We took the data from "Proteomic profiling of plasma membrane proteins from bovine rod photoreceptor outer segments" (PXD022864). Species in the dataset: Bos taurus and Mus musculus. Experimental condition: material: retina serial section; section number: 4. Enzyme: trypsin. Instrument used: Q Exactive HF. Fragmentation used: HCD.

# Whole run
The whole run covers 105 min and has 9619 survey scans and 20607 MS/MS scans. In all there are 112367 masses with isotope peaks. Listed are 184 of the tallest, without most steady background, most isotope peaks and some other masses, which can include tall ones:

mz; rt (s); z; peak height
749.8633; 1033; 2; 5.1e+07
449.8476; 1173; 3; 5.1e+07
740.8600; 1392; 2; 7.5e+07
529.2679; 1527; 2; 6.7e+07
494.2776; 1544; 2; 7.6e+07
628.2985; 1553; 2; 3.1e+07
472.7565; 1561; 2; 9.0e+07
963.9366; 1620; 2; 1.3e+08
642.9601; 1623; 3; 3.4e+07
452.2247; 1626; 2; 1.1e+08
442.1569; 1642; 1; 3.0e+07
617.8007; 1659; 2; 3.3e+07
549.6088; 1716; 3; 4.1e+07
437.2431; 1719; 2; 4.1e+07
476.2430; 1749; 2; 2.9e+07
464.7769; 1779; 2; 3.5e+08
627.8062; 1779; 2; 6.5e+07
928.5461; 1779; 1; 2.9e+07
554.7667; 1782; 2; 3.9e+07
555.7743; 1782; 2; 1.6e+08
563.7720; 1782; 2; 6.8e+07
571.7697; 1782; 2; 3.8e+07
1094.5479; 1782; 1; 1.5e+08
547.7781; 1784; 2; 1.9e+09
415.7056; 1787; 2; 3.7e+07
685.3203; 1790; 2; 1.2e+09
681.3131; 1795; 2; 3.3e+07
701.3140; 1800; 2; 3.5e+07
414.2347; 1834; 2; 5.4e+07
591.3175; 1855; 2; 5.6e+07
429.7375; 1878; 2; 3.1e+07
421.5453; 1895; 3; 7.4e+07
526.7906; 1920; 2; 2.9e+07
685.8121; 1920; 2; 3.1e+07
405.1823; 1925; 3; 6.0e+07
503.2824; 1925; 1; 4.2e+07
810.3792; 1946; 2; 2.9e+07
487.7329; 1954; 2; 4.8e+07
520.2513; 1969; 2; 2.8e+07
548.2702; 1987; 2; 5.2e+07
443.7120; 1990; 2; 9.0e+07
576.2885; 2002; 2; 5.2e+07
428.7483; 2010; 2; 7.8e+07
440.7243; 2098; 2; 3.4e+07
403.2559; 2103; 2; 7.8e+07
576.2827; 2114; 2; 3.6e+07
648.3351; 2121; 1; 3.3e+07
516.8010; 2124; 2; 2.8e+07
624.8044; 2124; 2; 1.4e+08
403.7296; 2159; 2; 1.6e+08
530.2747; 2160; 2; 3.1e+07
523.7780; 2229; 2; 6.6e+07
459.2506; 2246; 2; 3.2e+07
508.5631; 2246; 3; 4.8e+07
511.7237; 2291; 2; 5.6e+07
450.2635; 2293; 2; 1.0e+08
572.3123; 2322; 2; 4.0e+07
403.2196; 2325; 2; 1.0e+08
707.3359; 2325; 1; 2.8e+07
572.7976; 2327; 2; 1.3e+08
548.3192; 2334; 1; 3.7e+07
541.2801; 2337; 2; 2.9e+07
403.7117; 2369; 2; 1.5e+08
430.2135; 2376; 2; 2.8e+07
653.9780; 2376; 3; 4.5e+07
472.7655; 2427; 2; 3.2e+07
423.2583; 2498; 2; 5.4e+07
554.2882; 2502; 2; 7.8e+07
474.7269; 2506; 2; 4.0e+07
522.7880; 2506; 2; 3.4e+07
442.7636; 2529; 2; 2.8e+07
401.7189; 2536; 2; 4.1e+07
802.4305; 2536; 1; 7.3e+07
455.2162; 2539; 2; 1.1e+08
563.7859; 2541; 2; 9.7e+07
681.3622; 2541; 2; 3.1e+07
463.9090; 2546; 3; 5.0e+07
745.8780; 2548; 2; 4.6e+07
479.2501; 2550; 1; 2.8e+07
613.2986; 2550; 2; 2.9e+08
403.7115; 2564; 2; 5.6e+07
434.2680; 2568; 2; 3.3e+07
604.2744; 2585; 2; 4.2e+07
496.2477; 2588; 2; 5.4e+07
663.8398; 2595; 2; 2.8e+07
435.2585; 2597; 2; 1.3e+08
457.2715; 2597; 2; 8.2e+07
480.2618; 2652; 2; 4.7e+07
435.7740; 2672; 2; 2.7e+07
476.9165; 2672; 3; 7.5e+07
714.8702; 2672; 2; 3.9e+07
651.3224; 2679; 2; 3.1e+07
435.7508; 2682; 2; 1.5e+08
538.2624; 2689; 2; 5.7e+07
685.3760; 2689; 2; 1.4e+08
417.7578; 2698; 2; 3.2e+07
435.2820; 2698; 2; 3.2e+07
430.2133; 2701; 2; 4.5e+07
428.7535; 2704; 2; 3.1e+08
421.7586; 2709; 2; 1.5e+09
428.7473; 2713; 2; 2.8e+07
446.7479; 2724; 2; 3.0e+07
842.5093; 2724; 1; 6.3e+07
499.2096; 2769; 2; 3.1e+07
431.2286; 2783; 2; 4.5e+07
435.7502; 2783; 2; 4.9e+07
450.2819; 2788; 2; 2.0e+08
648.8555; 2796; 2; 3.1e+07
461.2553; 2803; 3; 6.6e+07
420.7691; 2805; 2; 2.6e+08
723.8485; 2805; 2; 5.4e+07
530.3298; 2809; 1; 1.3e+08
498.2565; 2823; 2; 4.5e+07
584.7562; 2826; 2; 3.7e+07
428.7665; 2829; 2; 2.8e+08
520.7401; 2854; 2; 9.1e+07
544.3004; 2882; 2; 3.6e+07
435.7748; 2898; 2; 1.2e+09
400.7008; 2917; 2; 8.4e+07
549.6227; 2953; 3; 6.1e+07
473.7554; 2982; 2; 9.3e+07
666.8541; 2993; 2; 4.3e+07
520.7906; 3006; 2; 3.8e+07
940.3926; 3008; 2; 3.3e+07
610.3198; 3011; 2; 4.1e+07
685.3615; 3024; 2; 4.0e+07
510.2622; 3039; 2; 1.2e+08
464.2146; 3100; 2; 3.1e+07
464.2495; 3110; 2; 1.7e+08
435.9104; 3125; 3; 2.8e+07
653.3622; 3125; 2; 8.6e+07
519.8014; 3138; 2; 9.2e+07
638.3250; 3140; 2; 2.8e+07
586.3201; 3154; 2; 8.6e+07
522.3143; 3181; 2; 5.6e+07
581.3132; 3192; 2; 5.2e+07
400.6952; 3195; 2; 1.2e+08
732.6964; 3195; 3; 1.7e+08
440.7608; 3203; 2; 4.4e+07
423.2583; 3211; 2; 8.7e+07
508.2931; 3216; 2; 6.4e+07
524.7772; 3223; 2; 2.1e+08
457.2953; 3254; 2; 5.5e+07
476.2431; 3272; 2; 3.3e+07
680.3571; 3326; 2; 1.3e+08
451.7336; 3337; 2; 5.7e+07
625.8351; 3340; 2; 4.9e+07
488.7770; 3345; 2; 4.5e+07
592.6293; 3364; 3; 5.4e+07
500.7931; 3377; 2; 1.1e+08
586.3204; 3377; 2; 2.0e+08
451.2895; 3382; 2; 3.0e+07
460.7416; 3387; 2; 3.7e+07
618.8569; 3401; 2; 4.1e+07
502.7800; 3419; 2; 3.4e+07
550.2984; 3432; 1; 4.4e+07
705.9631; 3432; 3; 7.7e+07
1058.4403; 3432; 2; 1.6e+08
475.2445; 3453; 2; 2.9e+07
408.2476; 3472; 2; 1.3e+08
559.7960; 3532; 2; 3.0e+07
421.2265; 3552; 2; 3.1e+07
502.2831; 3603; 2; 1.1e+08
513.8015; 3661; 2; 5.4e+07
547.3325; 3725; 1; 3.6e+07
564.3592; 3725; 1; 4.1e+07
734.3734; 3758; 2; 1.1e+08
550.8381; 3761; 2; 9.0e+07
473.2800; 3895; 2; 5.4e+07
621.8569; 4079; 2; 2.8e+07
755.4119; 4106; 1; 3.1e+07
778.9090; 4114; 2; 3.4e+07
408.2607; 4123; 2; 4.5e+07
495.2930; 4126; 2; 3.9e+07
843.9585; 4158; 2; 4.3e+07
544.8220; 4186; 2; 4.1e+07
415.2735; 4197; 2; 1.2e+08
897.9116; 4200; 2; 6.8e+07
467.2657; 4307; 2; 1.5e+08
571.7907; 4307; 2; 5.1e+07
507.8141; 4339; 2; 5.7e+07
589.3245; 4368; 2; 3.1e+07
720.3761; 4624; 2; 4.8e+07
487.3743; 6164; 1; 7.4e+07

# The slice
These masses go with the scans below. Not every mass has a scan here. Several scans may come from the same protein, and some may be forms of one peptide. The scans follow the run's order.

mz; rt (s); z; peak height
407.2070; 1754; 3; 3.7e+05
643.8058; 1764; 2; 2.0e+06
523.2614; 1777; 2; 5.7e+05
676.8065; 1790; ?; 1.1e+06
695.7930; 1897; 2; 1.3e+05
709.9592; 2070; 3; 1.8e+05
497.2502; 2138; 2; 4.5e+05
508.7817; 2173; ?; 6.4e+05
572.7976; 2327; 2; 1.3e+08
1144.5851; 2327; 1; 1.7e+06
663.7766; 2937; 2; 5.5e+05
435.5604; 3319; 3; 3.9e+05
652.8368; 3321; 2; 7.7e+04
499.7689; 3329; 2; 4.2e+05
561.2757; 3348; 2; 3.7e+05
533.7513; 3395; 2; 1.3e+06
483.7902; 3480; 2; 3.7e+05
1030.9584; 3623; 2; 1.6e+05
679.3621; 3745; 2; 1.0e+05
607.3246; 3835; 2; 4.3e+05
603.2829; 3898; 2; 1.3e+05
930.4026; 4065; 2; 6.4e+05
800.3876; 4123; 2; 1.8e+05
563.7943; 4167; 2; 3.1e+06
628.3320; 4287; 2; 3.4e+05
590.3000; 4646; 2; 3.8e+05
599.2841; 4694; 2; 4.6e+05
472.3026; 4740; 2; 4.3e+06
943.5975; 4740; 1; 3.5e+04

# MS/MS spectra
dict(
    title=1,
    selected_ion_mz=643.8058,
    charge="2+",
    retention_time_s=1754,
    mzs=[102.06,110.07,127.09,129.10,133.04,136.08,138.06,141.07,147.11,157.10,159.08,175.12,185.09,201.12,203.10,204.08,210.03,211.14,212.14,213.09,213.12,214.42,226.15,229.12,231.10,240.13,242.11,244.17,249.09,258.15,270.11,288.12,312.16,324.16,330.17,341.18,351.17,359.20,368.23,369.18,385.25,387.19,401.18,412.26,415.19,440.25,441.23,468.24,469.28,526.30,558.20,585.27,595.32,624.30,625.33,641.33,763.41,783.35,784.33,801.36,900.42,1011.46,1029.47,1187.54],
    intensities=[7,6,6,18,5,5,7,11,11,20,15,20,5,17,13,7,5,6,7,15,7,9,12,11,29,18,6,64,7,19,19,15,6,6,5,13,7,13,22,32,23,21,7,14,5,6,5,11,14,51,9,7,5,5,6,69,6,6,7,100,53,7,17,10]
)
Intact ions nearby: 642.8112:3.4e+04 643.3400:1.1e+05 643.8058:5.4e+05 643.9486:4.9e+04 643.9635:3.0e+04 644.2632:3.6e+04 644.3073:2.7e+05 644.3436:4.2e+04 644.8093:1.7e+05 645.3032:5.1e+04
Sequence: VGTEVC(+57.02)N(+0.98)GGPAPK (confidence 0.99)
Protein: Rod cGMP-specific 3',5'-cyclic phosphodiesterase subunit beta (Pde6b, P23440)
Interpreted peaks:
102.06	immonium E
129.10	a2
133.04	immonium C(cam)
141.07	GT-18 internal
147.11	y1
157.10	b2
159.08	GT internal
201.12	EV-28 internal
203.10	TE-28 internal
213.09	TE-18 internal
226.15	y2-18
229.12	EV internal
231.10	TE internal
240.13	b3-18
244.17	y2
258.15	b3
270.11	GTE-18 internal
288.12	GTE internal
312.16	TEV-18 internal
330.17	TEV internal
369.18	b4-18
387.19	b4
401.18	y8(2+)
412.26	y4
468.24	b5-18
469.28	y5
526.30	y6
585.27	y12-18(2+)
624.30	y7-17
641.33	y7
784.33	y8-17
801.36	y8
900.42	y9
1011.46	y10-18
1029.47	y10
1187.54	y12

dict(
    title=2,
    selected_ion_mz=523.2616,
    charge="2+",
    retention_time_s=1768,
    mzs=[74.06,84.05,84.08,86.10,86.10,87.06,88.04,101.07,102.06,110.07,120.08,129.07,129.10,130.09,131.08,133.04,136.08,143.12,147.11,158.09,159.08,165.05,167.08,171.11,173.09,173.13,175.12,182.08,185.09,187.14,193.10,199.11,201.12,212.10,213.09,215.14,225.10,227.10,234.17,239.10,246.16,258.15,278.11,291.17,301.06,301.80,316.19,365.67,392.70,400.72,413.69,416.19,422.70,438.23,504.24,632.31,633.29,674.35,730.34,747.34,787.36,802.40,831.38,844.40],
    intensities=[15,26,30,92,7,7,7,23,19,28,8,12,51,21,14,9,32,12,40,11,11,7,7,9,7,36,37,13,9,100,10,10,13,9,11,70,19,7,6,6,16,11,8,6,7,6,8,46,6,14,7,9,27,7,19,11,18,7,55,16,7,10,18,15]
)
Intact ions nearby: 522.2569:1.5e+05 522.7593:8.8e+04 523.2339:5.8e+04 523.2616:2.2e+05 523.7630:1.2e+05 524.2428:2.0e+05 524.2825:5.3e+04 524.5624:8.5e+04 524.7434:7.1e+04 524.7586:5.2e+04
Sequence: TLTPEEEAR (confidence 0.99)
Protein: L-lactate dehydrogenase A chain (Ldha, P06151)
Interpreted peaks:
74.06	a1
84.05	immonium E-18
86.10	immonium L/I
102.06	immonium E
158.09	y1-17
171.11	TP-28 internal
175.12	y1
187.14	a2
199.11	TP internal
215.14	b2
227.10	PE internal
246.16	y2
316.19	b3
365.67	y6(2+)
416.19	y7(2+)
504.24	y4
633.29	y5
730.34	y6
831.38	y7

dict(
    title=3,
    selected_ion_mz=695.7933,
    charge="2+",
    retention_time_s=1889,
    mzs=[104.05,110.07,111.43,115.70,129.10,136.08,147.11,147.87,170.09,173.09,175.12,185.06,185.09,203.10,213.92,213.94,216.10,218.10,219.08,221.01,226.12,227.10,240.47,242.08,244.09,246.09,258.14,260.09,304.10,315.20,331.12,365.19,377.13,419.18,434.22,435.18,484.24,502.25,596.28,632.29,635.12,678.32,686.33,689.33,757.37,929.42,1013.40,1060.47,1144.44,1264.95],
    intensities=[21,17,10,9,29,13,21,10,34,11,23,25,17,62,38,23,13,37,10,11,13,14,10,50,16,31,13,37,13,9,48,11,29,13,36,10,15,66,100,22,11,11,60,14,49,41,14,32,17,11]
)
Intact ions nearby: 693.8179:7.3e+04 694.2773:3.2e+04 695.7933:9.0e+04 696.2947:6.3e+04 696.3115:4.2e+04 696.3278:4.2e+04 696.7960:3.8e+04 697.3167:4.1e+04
Sequence: DSGAMGDAPSPEEK (confidence 0.99)
Protein: Tyrosine--tRNA ligase (Yars1, A2A7S7)
Interpreted peaks:
104.05	immonium M
129.10	y1-18
147.11	y1
185.06	b2-18
216.10	SGA internal
242.08	b3-18
244.09	GDA internal
258.14	y2-18
260.09	b3
304.10	MGD internal
331.12	b4
484.24	y4-18
502.25	y4
686.33	y6
757.37	y7
929.42	y9
1060.47	y10

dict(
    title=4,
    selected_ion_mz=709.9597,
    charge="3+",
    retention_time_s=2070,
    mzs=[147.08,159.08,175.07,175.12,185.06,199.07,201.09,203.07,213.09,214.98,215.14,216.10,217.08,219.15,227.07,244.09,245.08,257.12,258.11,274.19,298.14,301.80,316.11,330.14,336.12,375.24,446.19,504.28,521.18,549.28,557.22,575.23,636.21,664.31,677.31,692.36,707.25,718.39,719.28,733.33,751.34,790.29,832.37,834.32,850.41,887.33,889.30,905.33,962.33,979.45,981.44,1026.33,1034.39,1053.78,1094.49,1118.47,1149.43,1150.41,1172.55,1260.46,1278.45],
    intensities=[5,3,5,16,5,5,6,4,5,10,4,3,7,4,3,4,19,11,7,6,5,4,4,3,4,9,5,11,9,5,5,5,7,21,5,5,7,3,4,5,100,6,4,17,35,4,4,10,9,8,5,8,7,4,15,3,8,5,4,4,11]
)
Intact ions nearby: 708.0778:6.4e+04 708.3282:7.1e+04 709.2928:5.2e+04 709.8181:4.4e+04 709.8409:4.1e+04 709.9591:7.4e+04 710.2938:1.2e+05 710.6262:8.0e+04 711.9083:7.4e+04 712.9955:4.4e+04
Sequence: DSDKESGDAEDEVSC(+57.02)ETVR (confidence 0.99)
Protein: Regulator of microtubule dynamics protein 3 (Rmdn3, Q3UJU9)
Interpreted peaks:
175.07	a2
175.12	y1
185.06	b2-18
199.07	ES-18 internal
201.09	AE internal
203.07	b2
217.08	ES internal
227.07	ED-18 internal
244.09	GDA internal
245.08	ED internal
274.19	y2
316.11	DAE internal
375.24	y3
446.19	b4
504.28	y4
557.22	b5-18
575.23	b5
664.31	y5
719.28	b7
733.33	y6-18
751.34	y6
834.32	b8
850.41	y7
887.33	b9-18
905.33	b9
979.45	y8
1034.39	b10
1094.49	y9
1149.43	b11
1260.46	b12-18
1278.45	b12

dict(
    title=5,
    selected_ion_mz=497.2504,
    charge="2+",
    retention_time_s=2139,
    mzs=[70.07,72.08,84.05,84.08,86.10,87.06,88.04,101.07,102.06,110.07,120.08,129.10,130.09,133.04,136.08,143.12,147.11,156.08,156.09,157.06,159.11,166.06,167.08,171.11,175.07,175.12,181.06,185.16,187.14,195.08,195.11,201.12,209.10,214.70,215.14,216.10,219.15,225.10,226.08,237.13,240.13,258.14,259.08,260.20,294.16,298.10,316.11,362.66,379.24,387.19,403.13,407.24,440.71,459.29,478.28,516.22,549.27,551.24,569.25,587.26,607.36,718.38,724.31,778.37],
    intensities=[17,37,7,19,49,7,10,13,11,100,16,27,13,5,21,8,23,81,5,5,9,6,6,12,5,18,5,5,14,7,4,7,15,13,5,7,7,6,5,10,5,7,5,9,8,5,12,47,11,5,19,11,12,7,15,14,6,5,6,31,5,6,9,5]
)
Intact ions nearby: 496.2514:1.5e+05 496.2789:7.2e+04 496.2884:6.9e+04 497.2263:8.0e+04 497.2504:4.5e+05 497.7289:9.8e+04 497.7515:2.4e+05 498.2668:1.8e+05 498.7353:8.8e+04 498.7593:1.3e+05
Sequence: LGVHALSC(+57.02)H (confidence 0.99)
Protein: L-lactate dehydrogenase A chain (Ldha, P06151)
Interpreted peaks:
72.08	immonium V
86.10	immonium L/I
110.07	immonium H
133.04	immonium C(cam)
143.12	a2
156.08	y1
171.11	b2
201.12	LS internal
209.10	HA internal
237.13	VH internal
294.16	GVH internal
298.10	y2-18
316.11	y2
362.66	y6(2+)
379.24	a4
403.13	y3
407.24	b4
440.71	y8(2+)
478.28	b5
516.22	y4
569.25	y5-18
587.26	y5
724.31	y6

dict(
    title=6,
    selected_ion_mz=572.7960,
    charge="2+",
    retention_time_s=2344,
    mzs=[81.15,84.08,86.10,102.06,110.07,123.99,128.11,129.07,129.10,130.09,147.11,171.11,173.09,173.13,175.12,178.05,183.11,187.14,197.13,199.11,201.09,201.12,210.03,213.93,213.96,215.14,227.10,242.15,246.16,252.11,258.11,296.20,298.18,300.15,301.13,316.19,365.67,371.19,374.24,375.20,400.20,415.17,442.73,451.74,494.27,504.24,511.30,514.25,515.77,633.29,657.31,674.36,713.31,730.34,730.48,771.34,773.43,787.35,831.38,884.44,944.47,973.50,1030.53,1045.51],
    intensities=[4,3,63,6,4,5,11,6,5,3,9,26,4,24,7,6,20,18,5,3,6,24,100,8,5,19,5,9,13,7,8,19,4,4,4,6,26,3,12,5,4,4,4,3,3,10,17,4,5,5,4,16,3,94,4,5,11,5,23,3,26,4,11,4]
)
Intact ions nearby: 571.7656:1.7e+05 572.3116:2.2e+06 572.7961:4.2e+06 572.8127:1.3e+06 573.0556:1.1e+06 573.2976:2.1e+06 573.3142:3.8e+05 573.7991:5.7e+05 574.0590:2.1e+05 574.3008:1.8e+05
Compared with scan 2, the neutral mass is about 99.07 Da heavier. Shared peaks include that scan's y1, y2, y4, y5, y6, y6(2+) and y7.
Sequence: VTLTPEEEAR (confidence 0.99)
Protein: L-lactate dehydrogenase A chain (Ldha, P06151)
Interpreted peaks:
86.10	immonium L/I
102.06	immonium E
173.09	EA-28 internal
173.13	a2
175.12	y1
183.11	b2-18
187.14	TL-28 internal
197.13	TL-18 internal
199.11	TP internal
201.09	EA internal
201.12	b2
215.14	TL internal
227.10	PE internal
246.16	y2
296.20	b3-18
298.18	TLT-18 internal
316.19	TLT internal
365.67	y6(2+)
375.20	y3
504.24	y4
633.29	y5
713.31	y6-17
730.34	y6
831.38	y7
944.47	y8
1045.51	y9
Further peaks fit a co-eluting peptide: IGAEVYHNLK [z=2] - y1 147.11, b2 171.11, b3 242.15, b4 371.19, y3 374.24, y4 511.30, y5 674.36, y6 773.43, y8 973.50, y9 1030.53

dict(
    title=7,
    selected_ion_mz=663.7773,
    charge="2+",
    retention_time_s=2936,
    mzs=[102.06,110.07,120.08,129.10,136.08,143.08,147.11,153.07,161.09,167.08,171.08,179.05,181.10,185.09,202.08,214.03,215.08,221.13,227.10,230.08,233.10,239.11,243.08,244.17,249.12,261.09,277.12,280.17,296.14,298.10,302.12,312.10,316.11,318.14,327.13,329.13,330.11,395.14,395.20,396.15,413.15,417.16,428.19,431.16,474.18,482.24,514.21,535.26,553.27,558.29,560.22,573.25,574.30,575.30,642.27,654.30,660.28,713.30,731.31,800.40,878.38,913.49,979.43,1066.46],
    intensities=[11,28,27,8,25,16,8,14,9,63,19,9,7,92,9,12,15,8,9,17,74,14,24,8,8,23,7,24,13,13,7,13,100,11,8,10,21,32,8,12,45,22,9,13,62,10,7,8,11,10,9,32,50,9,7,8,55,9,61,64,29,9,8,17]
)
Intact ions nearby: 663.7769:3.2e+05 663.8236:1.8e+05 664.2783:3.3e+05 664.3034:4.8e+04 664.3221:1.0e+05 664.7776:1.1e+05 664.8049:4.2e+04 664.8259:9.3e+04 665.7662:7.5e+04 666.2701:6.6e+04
Sequence: EMSTFASVGTHC(+57.02) (confidence 0.99)
Protein: Prosaposin receptor GPR37 (Gpr37, Q9QY42)
Interpreted peaks:
102.06	a1
110.07	immonium H
120.08	immonium F
179.05	y1
221.13	TF-28 internal
233.10	a2
239.11	TH internal
243.08	b2-18
249.12	TF internal
261.09	b2
296.14	GTH internal
298.10	y2-18
316.11	y2
330.11	b3-18
417.16	y3
431.16	b4-18
474.18	y4
573.25	y5
642.27	y6-18
660.28	y6
713.30	y7-18
731.31	y7
878.38	y8
979.43	y9
1066.46	y10

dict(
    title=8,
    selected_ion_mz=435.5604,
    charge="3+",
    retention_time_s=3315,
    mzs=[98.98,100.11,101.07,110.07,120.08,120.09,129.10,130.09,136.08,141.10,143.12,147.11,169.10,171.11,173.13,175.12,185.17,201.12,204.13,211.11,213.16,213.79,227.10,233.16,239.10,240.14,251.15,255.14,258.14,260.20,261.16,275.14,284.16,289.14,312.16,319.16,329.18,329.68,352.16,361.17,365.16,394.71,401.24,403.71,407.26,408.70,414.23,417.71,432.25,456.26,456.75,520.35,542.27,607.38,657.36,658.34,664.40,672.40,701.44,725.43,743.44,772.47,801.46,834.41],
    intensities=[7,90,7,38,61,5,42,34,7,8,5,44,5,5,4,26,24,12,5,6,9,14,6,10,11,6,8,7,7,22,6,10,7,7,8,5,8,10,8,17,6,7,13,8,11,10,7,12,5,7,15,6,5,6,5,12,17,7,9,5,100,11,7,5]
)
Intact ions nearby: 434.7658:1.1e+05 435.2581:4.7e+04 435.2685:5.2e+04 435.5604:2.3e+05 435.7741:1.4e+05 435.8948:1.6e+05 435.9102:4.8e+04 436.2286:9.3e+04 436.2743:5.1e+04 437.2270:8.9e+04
Sequence: M(+15.99)DLQHGSLFLK (confidence 0.99)
Protein: L-lactate dehydrogenase A chain (Ldha, P06151)
Interpreted peaks:
101.07	immonium Q
110.07	immonium H
120.08	immonium F
129.10	y1-18
130.09	y1-17
147.11	y1
204.13	y3(2+)
240.14	GSL-18 internal
258.14	GSL internal
260.20	y2
312.16	b3-64
401.24	y7(2+)
407.26	y3
414.23	prec-64(3+)
456.26	y8-18(2+)
456.75	y8-17(2+)
520.35	y4
607.38	y5
664.40	y6
801.46	y7
834.41	b8-64

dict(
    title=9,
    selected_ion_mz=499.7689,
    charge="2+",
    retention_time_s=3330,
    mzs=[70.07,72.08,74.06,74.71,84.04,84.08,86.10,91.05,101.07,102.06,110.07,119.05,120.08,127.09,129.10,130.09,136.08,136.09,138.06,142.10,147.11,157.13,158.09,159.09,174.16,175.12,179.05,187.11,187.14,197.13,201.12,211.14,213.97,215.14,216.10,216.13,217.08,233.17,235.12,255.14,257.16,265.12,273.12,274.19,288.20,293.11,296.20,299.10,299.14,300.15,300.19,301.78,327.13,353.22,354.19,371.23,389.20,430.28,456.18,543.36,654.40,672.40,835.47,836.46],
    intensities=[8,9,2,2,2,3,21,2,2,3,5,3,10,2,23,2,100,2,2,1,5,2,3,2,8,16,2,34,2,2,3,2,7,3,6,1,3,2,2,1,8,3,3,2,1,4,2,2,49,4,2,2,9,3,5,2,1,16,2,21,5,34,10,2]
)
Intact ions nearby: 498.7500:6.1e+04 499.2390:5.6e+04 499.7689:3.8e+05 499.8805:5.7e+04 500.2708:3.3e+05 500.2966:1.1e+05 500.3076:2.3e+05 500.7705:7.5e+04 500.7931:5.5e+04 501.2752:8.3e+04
Sequence: YYELGVVR (confidence 0.99)
Protein: Rod cGMP-specific 3',5'-cyclic phosphodiesterase subunit beta (Pde6b, P23440)
Interpreted peaks:
72.08	immonium V
84.04	immonium E-18
86.10	immonium L/I
102.06	immonium E
136.08	immonium Y
158.09	y1-17
175.12	y1
257.16	y2-17
265.12	YE-28 internal
274.19	y2
293.11	YE internal
299.14	a2
327.13	b2
430.28	y4
456.18	b3
543.36	y5
654.40	y6-18
672.40	y6
835.47	y7

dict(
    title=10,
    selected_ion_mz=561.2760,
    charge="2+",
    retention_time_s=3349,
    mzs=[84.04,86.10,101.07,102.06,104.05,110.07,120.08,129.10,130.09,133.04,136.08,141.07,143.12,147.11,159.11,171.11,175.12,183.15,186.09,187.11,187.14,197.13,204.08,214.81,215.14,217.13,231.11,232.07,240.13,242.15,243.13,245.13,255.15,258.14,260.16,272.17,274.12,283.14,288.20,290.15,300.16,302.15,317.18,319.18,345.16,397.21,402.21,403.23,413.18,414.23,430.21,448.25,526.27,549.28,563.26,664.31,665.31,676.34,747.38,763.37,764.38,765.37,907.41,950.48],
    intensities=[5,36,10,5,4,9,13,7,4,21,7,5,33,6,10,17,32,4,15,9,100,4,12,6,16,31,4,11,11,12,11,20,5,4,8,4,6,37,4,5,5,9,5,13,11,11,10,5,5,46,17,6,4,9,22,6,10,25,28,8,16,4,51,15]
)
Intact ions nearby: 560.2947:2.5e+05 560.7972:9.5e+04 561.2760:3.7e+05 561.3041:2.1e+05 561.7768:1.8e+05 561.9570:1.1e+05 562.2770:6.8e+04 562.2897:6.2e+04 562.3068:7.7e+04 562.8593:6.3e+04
Sequence: TLC(+57.02)ALC(+57.02)IDR (confidence 0.99)
Protein: Prosaposin receptor GPR37 (Gpr37, Q9QY42)
Interpreted peaks:
86.10	immonium L/I
133.04	immonium C(cam)
175.12	y1
187.14	a2
197.13	b2-18
215.14	b2
290.15	y2
345.16	LC(+57.02)A internal
403.23	y3
563.26	y4
676.34	y5
747.38	y6
907.41	y7

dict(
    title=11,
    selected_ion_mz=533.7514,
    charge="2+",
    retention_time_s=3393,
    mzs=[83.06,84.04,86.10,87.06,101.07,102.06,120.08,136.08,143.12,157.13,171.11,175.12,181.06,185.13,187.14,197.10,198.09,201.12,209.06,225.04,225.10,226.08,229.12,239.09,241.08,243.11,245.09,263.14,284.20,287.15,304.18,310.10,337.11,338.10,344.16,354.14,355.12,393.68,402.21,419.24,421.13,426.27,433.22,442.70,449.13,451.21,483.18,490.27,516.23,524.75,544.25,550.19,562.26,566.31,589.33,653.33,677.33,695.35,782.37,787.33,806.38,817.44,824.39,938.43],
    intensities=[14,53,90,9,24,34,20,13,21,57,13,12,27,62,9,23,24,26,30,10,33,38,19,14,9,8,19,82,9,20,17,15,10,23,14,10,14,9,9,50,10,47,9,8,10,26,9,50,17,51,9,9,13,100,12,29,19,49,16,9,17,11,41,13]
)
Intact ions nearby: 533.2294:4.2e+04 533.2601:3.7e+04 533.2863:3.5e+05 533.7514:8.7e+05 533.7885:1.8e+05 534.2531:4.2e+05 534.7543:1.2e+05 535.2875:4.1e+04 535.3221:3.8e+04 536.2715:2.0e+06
Sequence: QNEEFRPF (confidence 0.99)
Protein: Protein RER1 (Rer1, Q9CQU3)
Interpreted peaks:
84.04	immonium E-18
87.06	immonium N
101.07	a1
102.06	immonium E
120.08	immonium F
225.10	b2-18
226.08	b2-17
243.11	b2
263.14	y2
304.18	FR internal
354.14	b3-18
355.12	b3-17
393.68	b6-18(2+)
402.21	y3-17
419.24	y3
433.22	EFR internal
442.70	b7-17(2+)
451.21	b7(2+)
483.18	b4-18
524.75	prec-18(2+)
562.26	EEFR internal
566.31	y4
677.33	y5-18
695.35	y5
787.33	b6-17
806.38	y6-18
824.39	y6
938.43	y7

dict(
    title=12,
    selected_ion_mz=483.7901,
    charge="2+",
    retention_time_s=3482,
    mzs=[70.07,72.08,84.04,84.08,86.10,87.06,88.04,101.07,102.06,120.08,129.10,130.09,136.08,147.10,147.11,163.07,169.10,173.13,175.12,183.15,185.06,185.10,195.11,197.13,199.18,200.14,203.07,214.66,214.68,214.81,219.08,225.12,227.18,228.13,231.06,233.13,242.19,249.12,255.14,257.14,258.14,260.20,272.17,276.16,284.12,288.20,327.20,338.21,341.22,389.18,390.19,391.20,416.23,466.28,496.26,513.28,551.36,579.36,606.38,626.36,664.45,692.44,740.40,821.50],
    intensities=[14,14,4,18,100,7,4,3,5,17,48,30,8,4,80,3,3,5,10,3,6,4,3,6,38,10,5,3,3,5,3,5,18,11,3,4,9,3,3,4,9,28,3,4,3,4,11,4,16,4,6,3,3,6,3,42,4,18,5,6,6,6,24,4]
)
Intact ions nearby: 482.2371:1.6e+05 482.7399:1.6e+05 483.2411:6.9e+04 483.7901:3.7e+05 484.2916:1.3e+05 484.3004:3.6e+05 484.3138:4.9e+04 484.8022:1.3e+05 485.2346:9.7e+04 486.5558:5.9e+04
Sequence: LLNLPSGPR (confidence 0.99)
Protein: TRAF-type zinc finger domain-containing protein 1 (Trafd1, Q3UDK1)
Interpreted peaks:
70.07	immonium P
86.10	immonium L/I
87.06	immonium N
175.12	y1
199.18	a2
227.18	b2
255.14	y2-17
257.14	y5(2+)
272.17	y2
341.22	b3
416.23	y4
496.26	y5-17
513.28	y5
551.36	b5
626.36	y6
740.40	y7

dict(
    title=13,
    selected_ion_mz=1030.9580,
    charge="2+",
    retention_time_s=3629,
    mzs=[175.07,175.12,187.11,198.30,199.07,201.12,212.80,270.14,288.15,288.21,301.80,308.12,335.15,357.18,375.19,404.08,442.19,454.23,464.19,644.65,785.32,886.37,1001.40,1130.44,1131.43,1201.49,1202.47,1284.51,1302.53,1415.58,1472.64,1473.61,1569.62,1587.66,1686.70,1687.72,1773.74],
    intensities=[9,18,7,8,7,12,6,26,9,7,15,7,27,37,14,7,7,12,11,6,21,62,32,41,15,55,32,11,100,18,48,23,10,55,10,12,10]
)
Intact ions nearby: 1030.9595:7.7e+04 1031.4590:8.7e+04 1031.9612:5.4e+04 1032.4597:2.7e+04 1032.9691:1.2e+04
Sequence: SSLSVDGLTAEDTGTYEC(+57.02)R (confidence 0.99)
Protein: Basigin (Bsg, P18572)
Interpreted peaks:
175.07	b2
175.12	y1
187.11	SV internal
201.12	SL internal
270.14	b3-18
288.15	b3
335.15	y2
357.18	b4-18
375.19	b4
464.19	y3
785.32	y6
886.37	y7
1001.40	y8
1130.44	y9
1201.49	y10
1284.51	y11-18
1302.53	y11
1472.64	y13
1587.66	y14
1686.70	y15
1773.74	y16

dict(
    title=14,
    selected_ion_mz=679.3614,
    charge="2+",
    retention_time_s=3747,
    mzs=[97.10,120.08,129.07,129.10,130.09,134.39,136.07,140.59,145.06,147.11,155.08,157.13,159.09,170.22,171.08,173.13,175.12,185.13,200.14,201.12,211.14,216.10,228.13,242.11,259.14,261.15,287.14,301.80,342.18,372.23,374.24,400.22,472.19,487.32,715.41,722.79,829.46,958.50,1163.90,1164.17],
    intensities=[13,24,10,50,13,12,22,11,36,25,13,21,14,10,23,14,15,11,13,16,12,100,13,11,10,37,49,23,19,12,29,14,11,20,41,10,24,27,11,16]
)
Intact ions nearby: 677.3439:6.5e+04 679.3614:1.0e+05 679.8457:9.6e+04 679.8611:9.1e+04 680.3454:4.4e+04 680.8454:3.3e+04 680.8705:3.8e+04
Sequence: SGAALENPMLLNK (confidence 0.99)
Protein: Ubiquitin-like modifier-activating enzyme ATG7 (Atg7, Q9D906)
Interpreted peaks:
129.07	GA internal
129.10	y1-18
130.09	y1-17
145.06	b2
147.11	y1
157.13	AL-28 internal
185.13	AL internal
200.14	LN-28 internal
216.10	b3
228.13	LN internal
259.14	a4
261.15	y2
287.14	b4
342.18	PML internal
374.24	y3
400.22	b5
472.19	ENPM internal
487.32	y4
715.41	y6
829.46	y7
958.50	y8

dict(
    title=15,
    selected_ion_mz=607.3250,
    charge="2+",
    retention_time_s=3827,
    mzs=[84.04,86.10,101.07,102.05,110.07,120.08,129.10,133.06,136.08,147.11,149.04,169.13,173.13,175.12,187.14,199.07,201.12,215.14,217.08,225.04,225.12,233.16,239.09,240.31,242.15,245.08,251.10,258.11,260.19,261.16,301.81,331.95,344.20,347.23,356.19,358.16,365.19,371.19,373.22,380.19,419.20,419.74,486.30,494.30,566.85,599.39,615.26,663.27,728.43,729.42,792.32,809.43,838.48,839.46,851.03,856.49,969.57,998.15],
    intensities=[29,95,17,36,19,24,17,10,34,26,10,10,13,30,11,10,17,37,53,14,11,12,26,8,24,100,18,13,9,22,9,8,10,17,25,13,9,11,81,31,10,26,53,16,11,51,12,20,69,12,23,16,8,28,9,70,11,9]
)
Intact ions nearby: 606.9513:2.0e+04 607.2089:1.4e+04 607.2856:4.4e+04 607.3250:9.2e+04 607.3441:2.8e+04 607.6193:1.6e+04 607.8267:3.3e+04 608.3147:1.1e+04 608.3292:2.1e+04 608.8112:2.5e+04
Sequence: DEIQEILPTR (confidence 0.99)
Protein: Rod cGMP-specific 3',5'-cyclic phosphodiesterase subunit beta (Pde6b, P23440)
Interpreted peaks:
84.04	immonium E-18
86.10	immonium L/I
101.07	immonium Q
102.05	immonium E
175.12	y1
217.08	a2
242.15	IQ internal
245.08	b2
258.11	QE internal
356.19	y3-17
358.16	b3
371.19	EIQ internal
373.22	y3
419.74	y7-18(2+)
486.30	y4
599.39	y5
615.26	b5
728.43	y6
838.48	y7-18
839.46	y7-17
856.49	y7
969.57	y8

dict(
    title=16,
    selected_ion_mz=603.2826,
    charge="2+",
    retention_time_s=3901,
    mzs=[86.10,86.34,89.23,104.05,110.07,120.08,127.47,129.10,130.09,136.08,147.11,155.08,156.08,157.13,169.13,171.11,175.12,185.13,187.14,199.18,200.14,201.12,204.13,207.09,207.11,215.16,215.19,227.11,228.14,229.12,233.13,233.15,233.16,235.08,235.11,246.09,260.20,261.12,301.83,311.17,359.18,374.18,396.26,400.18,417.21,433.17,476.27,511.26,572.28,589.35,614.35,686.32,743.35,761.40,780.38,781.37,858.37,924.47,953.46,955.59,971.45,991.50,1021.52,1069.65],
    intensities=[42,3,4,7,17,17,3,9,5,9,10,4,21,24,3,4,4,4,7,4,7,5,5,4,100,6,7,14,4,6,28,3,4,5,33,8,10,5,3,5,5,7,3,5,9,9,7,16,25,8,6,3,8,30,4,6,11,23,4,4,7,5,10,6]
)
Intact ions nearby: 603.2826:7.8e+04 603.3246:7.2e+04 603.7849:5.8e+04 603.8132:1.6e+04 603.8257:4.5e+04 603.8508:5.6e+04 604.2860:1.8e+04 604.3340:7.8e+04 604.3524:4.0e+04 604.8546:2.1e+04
Sequence: SFLDGNPTFAH (confidence 0.99)
Protein: Rod cGMP-specific 3',5'-cyclic phosphodiesterase subunit beta (Pde6b, P23440)
Interpreted peaks:
86.10	immonium L/I
110.07	immonium H
120.08	immonium F
156.08	y1
201.12	LD-28 internal
207.11	a2
227.11	y2
229.12	LD internal
235.11	b2
374.18	y3
400.18	LDGN internal
417.21	PTFA internal
572.28	y5
686.32	y6
743.35	y7
858.37	y8
953.46	y9-18
971.45	y9

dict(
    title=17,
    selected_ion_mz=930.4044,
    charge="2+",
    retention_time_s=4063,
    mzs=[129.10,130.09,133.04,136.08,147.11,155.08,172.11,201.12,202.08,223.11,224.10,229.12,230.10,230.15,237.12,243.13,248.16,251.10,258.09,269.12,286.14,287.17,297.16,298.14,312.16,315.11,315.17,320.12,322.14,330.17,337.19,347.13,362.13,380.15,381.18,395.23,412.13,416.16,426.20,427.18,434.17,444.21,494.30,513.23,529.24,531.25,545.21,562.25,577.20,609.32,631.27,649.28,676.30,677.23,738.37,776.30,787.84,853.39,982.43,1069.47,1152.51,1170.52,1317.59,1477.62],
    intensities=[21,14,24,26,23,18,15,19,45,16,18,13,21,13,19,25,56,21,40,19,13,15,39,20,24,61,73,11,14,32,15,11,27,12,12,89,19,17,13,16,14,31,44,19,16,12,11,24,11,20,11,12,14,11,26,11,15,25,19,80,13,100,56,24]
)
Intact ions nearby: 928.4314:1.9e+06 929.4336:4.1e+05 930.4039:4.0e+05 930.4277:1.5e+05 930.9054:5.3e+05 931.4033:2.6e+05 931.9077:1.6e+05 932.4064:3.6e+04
Sequence: LDGPC(+57.02)FTSEDEDVFTK (confidence 0.99)
Protein: Rod cGMP-specific 3',5'-cyclic phosphodiesterase subunit beta (Pde6b, P23440)
Interpreted peaks:
129.10	y1-18
130.09	y1-17
133.04	immonium C(cam)
147.11	y1
155.08	GP internal
201.12	a2
229.12	b2
230.10	PC(+57.02)-28 internal
230.15	y2-18
248.16	y2
258.09	PC(+57.02) internal
286.14	b3
315.11	GPC(+57.02) internal
395.23	y3
494.30	y4
609.32	y5
738.37	y6
787.84	y13(2+)
853.39	y7
982.43	y8
1069.47	y9
1152.51	y10-18
1170.52	y10
1317.59	y11
1477.62	y12

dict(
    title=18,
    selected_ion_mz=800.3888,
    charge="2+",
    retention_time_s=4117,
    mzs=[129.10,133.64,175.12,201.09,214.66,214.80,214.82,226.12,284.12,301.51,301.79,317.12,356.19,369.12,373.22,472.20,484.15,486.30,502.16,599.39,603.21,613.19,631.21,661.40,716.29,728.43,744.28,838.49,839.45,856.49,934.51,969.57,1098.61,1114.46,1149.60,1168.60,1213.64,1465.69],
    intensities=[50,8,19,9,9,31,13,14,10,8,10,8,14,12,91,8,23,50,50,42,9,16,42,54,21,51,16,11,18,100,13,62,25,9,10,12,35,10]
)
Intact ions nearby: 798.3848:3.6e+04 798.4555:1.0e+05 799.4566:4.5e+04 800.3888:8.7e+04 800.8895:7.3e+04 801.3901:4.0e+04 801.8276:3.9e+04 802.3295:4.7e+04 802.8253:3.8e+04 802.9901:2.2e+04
Against scan 15, this peptide measures about 386.13 Da heavier. Recurring here: scan 15's y1, y3, y4, y5, y6, y7 and y8. Moved by the same mass: scan 15's b2 to 631.21 (b5 here), b3 to 744.28 (b6 here).
Sequence: C(+39.99)DKDEIQEILPTR (confidence 0.70); or other (confidence 0.30)
Protein: Rod cGMP-specific 3',5'-cyclic phosphodiesterase subunit beta (Pde6b, P23440), if the peptide is right
Interpreted peaks:
175.12	y1
356.19	y3-17
369.12	b3-18
373.22	y3
484.15	b4-18
486.30	y4
502.16	b4
599.39	y5
603.21	a5
613.19	b5-18
631.21	b5
716.29	a6
728.43	y6
744.28	b6
838.49	y7-18
839.45	y7-17
856.49	y7
969.57	y8
1098.61	y9
1114.46	b9
1213.64	y10

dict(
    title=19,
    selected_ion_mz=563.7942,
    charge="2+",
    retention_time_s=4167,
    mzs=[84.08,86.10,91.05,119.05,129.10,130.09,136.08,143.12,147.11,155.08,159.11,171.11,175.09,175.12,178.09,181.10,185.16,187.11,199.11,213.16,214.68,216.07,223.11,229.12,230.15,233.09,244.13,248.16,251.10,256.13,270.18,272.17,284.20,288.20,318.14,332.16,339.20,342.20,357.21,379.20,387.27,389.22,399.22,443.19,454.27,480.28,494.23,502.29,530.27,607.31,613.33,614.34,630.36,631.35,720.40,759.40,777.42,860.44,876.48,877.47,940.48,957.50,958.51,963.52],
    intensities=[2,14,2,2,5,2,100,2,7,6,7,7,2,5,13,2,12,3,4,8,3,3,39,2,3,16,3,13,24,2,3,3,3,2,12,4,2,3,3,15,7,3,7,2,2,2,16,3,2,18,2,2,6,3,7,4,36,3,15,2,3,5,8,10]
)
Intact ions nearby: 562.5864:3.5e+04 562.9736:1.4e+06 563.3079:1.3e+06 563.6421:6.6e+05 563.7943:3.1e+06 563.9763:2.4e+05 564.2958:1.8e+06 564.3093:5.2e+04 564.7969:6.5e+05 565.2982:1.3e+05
Sequence: YSVGLLDMTK (confidence 0.99)
Protein: Rod cGMP-specific 3',5'-cyclic phosphodiesterase subunit beta (Pde6b, P23440) (or a close relative)
Interpreted peaks:
84.08	immonium K-17
86.10	immonium L/I
129.10	y1-18
130.09	y1-17
136.08	immonium Y
143.12	GL-28 internal
147.11	y1
159.11	SV-28 internal
171.11	GL internal
187.11	SV internal
223.11	a2
229.12	LD internal
230.15	y2-18
233.09	b2-18
244.13	SVG internal
248.16	y2
251.10	b2
270.18	VGL internal
284.20	GLL internal
332.16	b3-18
342.20	LLD internal
357.21	SVGL internal
379.20	y3
399.22	GLLD internal
494.23	y4
607.31	y5
720.40	y6
759.40	y7-18
777.42	y7
876.48	y8
963.52	y9
Further peaks fit a co-eluting peptide: LVTPGYVPTEQDVLR [z=3] - y1 175.12, b2 213.16, y2 288.20, y3 387.27, y5 630.36, y7 860.44, y8 957.50

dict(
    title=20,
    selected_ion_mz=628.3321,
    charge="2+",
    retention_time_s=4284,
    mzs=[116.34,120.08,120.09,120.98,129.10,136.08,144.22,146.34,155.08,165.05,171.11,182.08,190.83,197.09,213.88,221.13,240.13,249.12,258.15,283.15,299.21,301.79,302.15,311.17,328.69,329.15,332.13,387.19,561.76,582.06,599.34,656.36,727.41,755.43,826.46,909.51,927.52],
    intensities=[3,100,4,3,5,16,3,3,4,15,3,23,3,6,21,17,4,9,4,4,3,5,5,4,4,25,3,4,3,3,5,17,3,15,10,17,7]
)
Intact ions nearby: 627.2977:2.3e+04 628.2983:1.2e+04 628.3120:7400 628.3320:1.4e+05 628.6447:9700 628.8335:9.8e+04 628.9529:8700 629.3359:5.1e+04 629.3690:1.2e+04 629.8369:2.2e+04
Sequence: KEEIVGVATFY (confidence 0.99)
Protein: Rod cGMP-specific 3',5'-cyclic phosphodiesterase subunit beta (Pde6b, P23440) (or a close relative)
Interpreted peaks:
120.08	immonium F
136.08	immonium Y
171.11	VA internal
182.08	y1
221.13	TF-28 internal
240.13	b2-18
249.12	TF internal
258.15	b2
328.69	b6(2+)
329.15	y2
387.19	b3
599.34	b5
656.36	b6
755.43	b7
826.46	b8
909.51	b9-18
927.52	b9

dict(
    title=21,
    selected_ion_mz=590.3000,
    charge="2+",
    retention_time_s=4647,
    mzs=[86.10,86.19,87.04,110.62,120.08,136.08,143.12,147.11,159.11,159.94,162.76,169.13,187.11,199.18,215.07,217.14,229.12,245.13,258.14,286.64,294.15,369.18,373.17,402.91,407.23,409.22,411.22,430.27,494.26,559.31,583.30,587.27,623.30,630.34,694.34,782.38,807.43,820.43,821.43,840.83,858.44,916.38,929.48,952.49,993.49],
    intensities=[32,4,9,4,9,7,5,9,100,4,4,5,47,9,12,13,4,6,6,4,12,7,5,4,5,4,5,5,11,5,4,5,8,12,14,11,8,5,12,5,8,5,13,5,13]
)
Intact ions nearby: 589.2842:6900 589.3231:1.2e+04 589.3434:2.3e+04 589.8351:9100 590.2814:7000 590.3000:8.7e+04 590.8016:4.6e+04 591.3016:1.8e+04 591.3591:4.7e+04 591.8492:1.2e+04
Sequence: SVADLAESIM(+15.99)K (confidence 0.99)
Protein: L-lactate dehydrogenase A chain (Ldha, P06151)
Interpreted peaks:
86.10	immonium L/I
147.11	y1
159.11	a2
187.11	b2
258.14	b3
294.15	y2
373.17	b4
407.23	y3
430.27	y4-64
494.26	y4
559.31	y5-64
623.30	y5
630.34	y6-64
694.34	y6
807.43	y7
993.49	y9

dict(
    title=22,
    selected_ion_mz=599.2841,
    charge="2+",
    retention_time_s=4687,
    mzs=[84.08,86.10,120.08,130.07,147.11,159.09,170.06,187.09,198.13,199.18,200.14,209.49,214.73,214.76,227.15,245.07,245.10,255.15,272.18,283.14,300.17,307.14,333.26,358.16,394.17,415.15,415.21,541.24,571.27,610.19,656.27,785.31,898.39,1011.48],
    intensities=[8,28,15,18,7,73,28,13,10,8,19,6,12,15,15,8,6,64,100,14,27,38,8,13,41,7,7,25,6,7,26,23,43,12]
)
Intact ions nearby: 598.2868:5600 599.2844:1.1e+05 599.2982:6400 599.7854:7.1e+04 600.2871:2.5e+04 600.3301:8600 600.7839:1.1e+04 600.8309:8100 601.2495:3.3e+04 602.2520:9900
Sequence: WLLEDFSC(+57.02)K (confidence 0.99)
Protein: Prosaposin receptor GPR37 (Gpr37, Q9QY42)
Interpreted peaks:
84.08	immonium K-17
86.10	immonium L/I
120.08	immonium F
147.11	y1
159.09	immonium W
272.18	a2
300.17	b2
307.14	y2
358.16	LED internal
394.17	y3
541.24	y4
656.27	y5
785.31	y6
898.39	y7
1011.48	y8

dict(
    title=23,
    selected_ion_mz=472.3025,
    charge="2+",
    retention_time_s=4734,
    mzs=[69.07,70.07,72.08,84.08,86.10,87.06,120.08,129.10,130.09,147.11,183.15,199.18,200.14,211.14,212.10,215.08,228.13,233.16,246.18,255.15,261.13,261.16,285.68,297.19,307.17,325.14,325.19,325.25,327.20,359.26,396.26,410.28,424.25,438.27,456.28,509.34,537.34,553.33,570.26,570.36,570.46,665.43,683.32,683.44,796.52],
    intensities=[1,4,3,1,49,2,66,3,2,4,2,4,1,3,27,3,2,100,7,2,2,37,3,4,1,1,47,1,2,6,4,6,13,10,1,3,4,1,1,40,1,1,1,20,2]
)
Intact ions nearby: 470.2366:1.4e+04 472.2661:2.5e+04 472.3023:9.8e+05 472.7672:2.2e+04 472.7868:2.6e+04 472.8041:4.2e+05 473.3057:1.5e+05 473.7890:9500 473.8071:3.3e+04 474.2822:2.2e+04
Sequence: FIIPNIVK (confidence 0.99)
Protein: L-lactate dehydrogenase A chain (Ldha, P06151)
Interpreted peaks:
70.07	immonium P
72.08	immonium V
84.08	immonium K-17
86.10	immonium L/I
87.06	immonium N
120.08	immonium F
129.10	y1-18
130.09	y1-17
147.11	y1
183.15	IP-28 internal
200.14	NI-28 internal
211.14	IP internal
212.10	PN internal
228.13	NI internal
233.16	a2
246.18	y2
261.16	b2
285.68	y5(2+)
325.19	IPN internal
327.20	NIV internal
359.26	y3
424.25	PNIV internal
438.27	IIPN internal
456.28	y4-17
553.33	y5-17
570.36	y5
683.44	y6
796.52	y7

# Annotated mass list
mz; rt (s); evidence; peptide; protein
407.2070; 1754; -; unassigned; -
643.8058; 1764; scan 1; VGTEVC(+57.02)N(+0.98)GGPAPK; Pde6b
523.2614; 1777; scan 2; TLTPEEEAR; Ldha
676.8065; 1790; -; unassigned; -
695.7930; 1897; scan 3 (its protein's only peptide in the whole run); DSGAMGDAPSPEEK; Yars1 (rests on one peptide)
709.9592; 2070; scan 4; DSDKESGDAEDEVSC(+57.02)ETVR; Rmdn3
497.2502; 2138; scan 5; LGVHALSC(+57.02)H; Ldha
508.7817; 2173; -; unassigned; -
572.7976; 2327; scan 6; VTLTPEEEAR; Ldha
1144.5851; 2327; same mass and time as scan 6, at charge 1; VTLTPEEEAR; Ldha
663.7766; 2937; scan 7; EMSTFASVGTHC(+57.02); Gpr37
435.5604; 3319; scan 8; M(+15.99)DLQHGSLFLK; Ldha
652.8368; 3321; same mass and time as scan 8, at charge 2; M(+15.99)DLQHGSLFLK; Ldha
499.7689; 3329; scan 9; YYELGVVR; Pde6b
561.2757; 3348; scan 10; TLC(+57.02)ALC(+57.02)IDR; Gpr37
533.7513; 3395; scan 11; QNEEFRPF; Rer1
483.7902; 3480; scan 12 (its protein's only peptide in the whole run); LLNLPSGPR; Trafd1 (rests on one peptide)
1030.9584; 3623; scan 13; SSLSVDGLTAEDTGTYEC(+57.02)R; Bsg
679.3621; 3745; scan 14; SGAALENPMLLNK; Atg7
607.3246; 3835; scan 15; DEIQEILPTR; Pde6b
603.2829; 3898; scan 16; SFLDGNPTFAH; Pde6b
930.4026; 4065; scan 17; LDGPC(+57.02)FTSEDEDVFTK; Pde6b
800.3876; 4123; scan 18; C(+39.99)DKDEIQEILPTR (uncertain); Pde6b, if the peptide is right
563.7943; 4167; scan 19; YSVGLLDMTK; Pde6b (or a close relative)
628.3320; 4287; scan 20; KEEIVGVATFY; Pde6b (or a close relative)
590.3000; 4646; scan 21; SVADLAESIM(+15.99)K; Ldha
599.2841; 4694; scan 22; WLLEDFSC(+57.02)K; Gpr37
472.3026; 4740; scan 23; FIIPNIVK; Ldha
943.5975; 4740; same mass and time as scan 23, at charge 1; FIIPNIVK; Ldha

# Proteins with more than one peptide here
- Scans 1, 9, 15, 16, 17, 19 and 20: 7 peptides of Rod cGMP-specific 3',5'-cyclic phosphodiesterase subunit beta (Pde6b, P23440). These scans cover residues 10-20, 196-211, 273-282, 392-402, 461-470, 524-531 and 837-849 of its 856 residues. 2 of the peptides could also come from a close relative. Scan 18 may belong here too.
- Scans 2, 5, 6, 8, 21 and 23: 6 peptides of L-lactate dehydrogenase A chain (Ldha, P06151). These scans cover residues 63-73, 119-126, 178-186, 255-265 and 306-315 of its 332 residues.
- Scans 7, 10 and 22: 3 peptides of Prosaposin receptor GPR37 (Gpr37, Q9QY42). These scans cover residues 314-322, 338-346 and 589-600 of its 600 residues.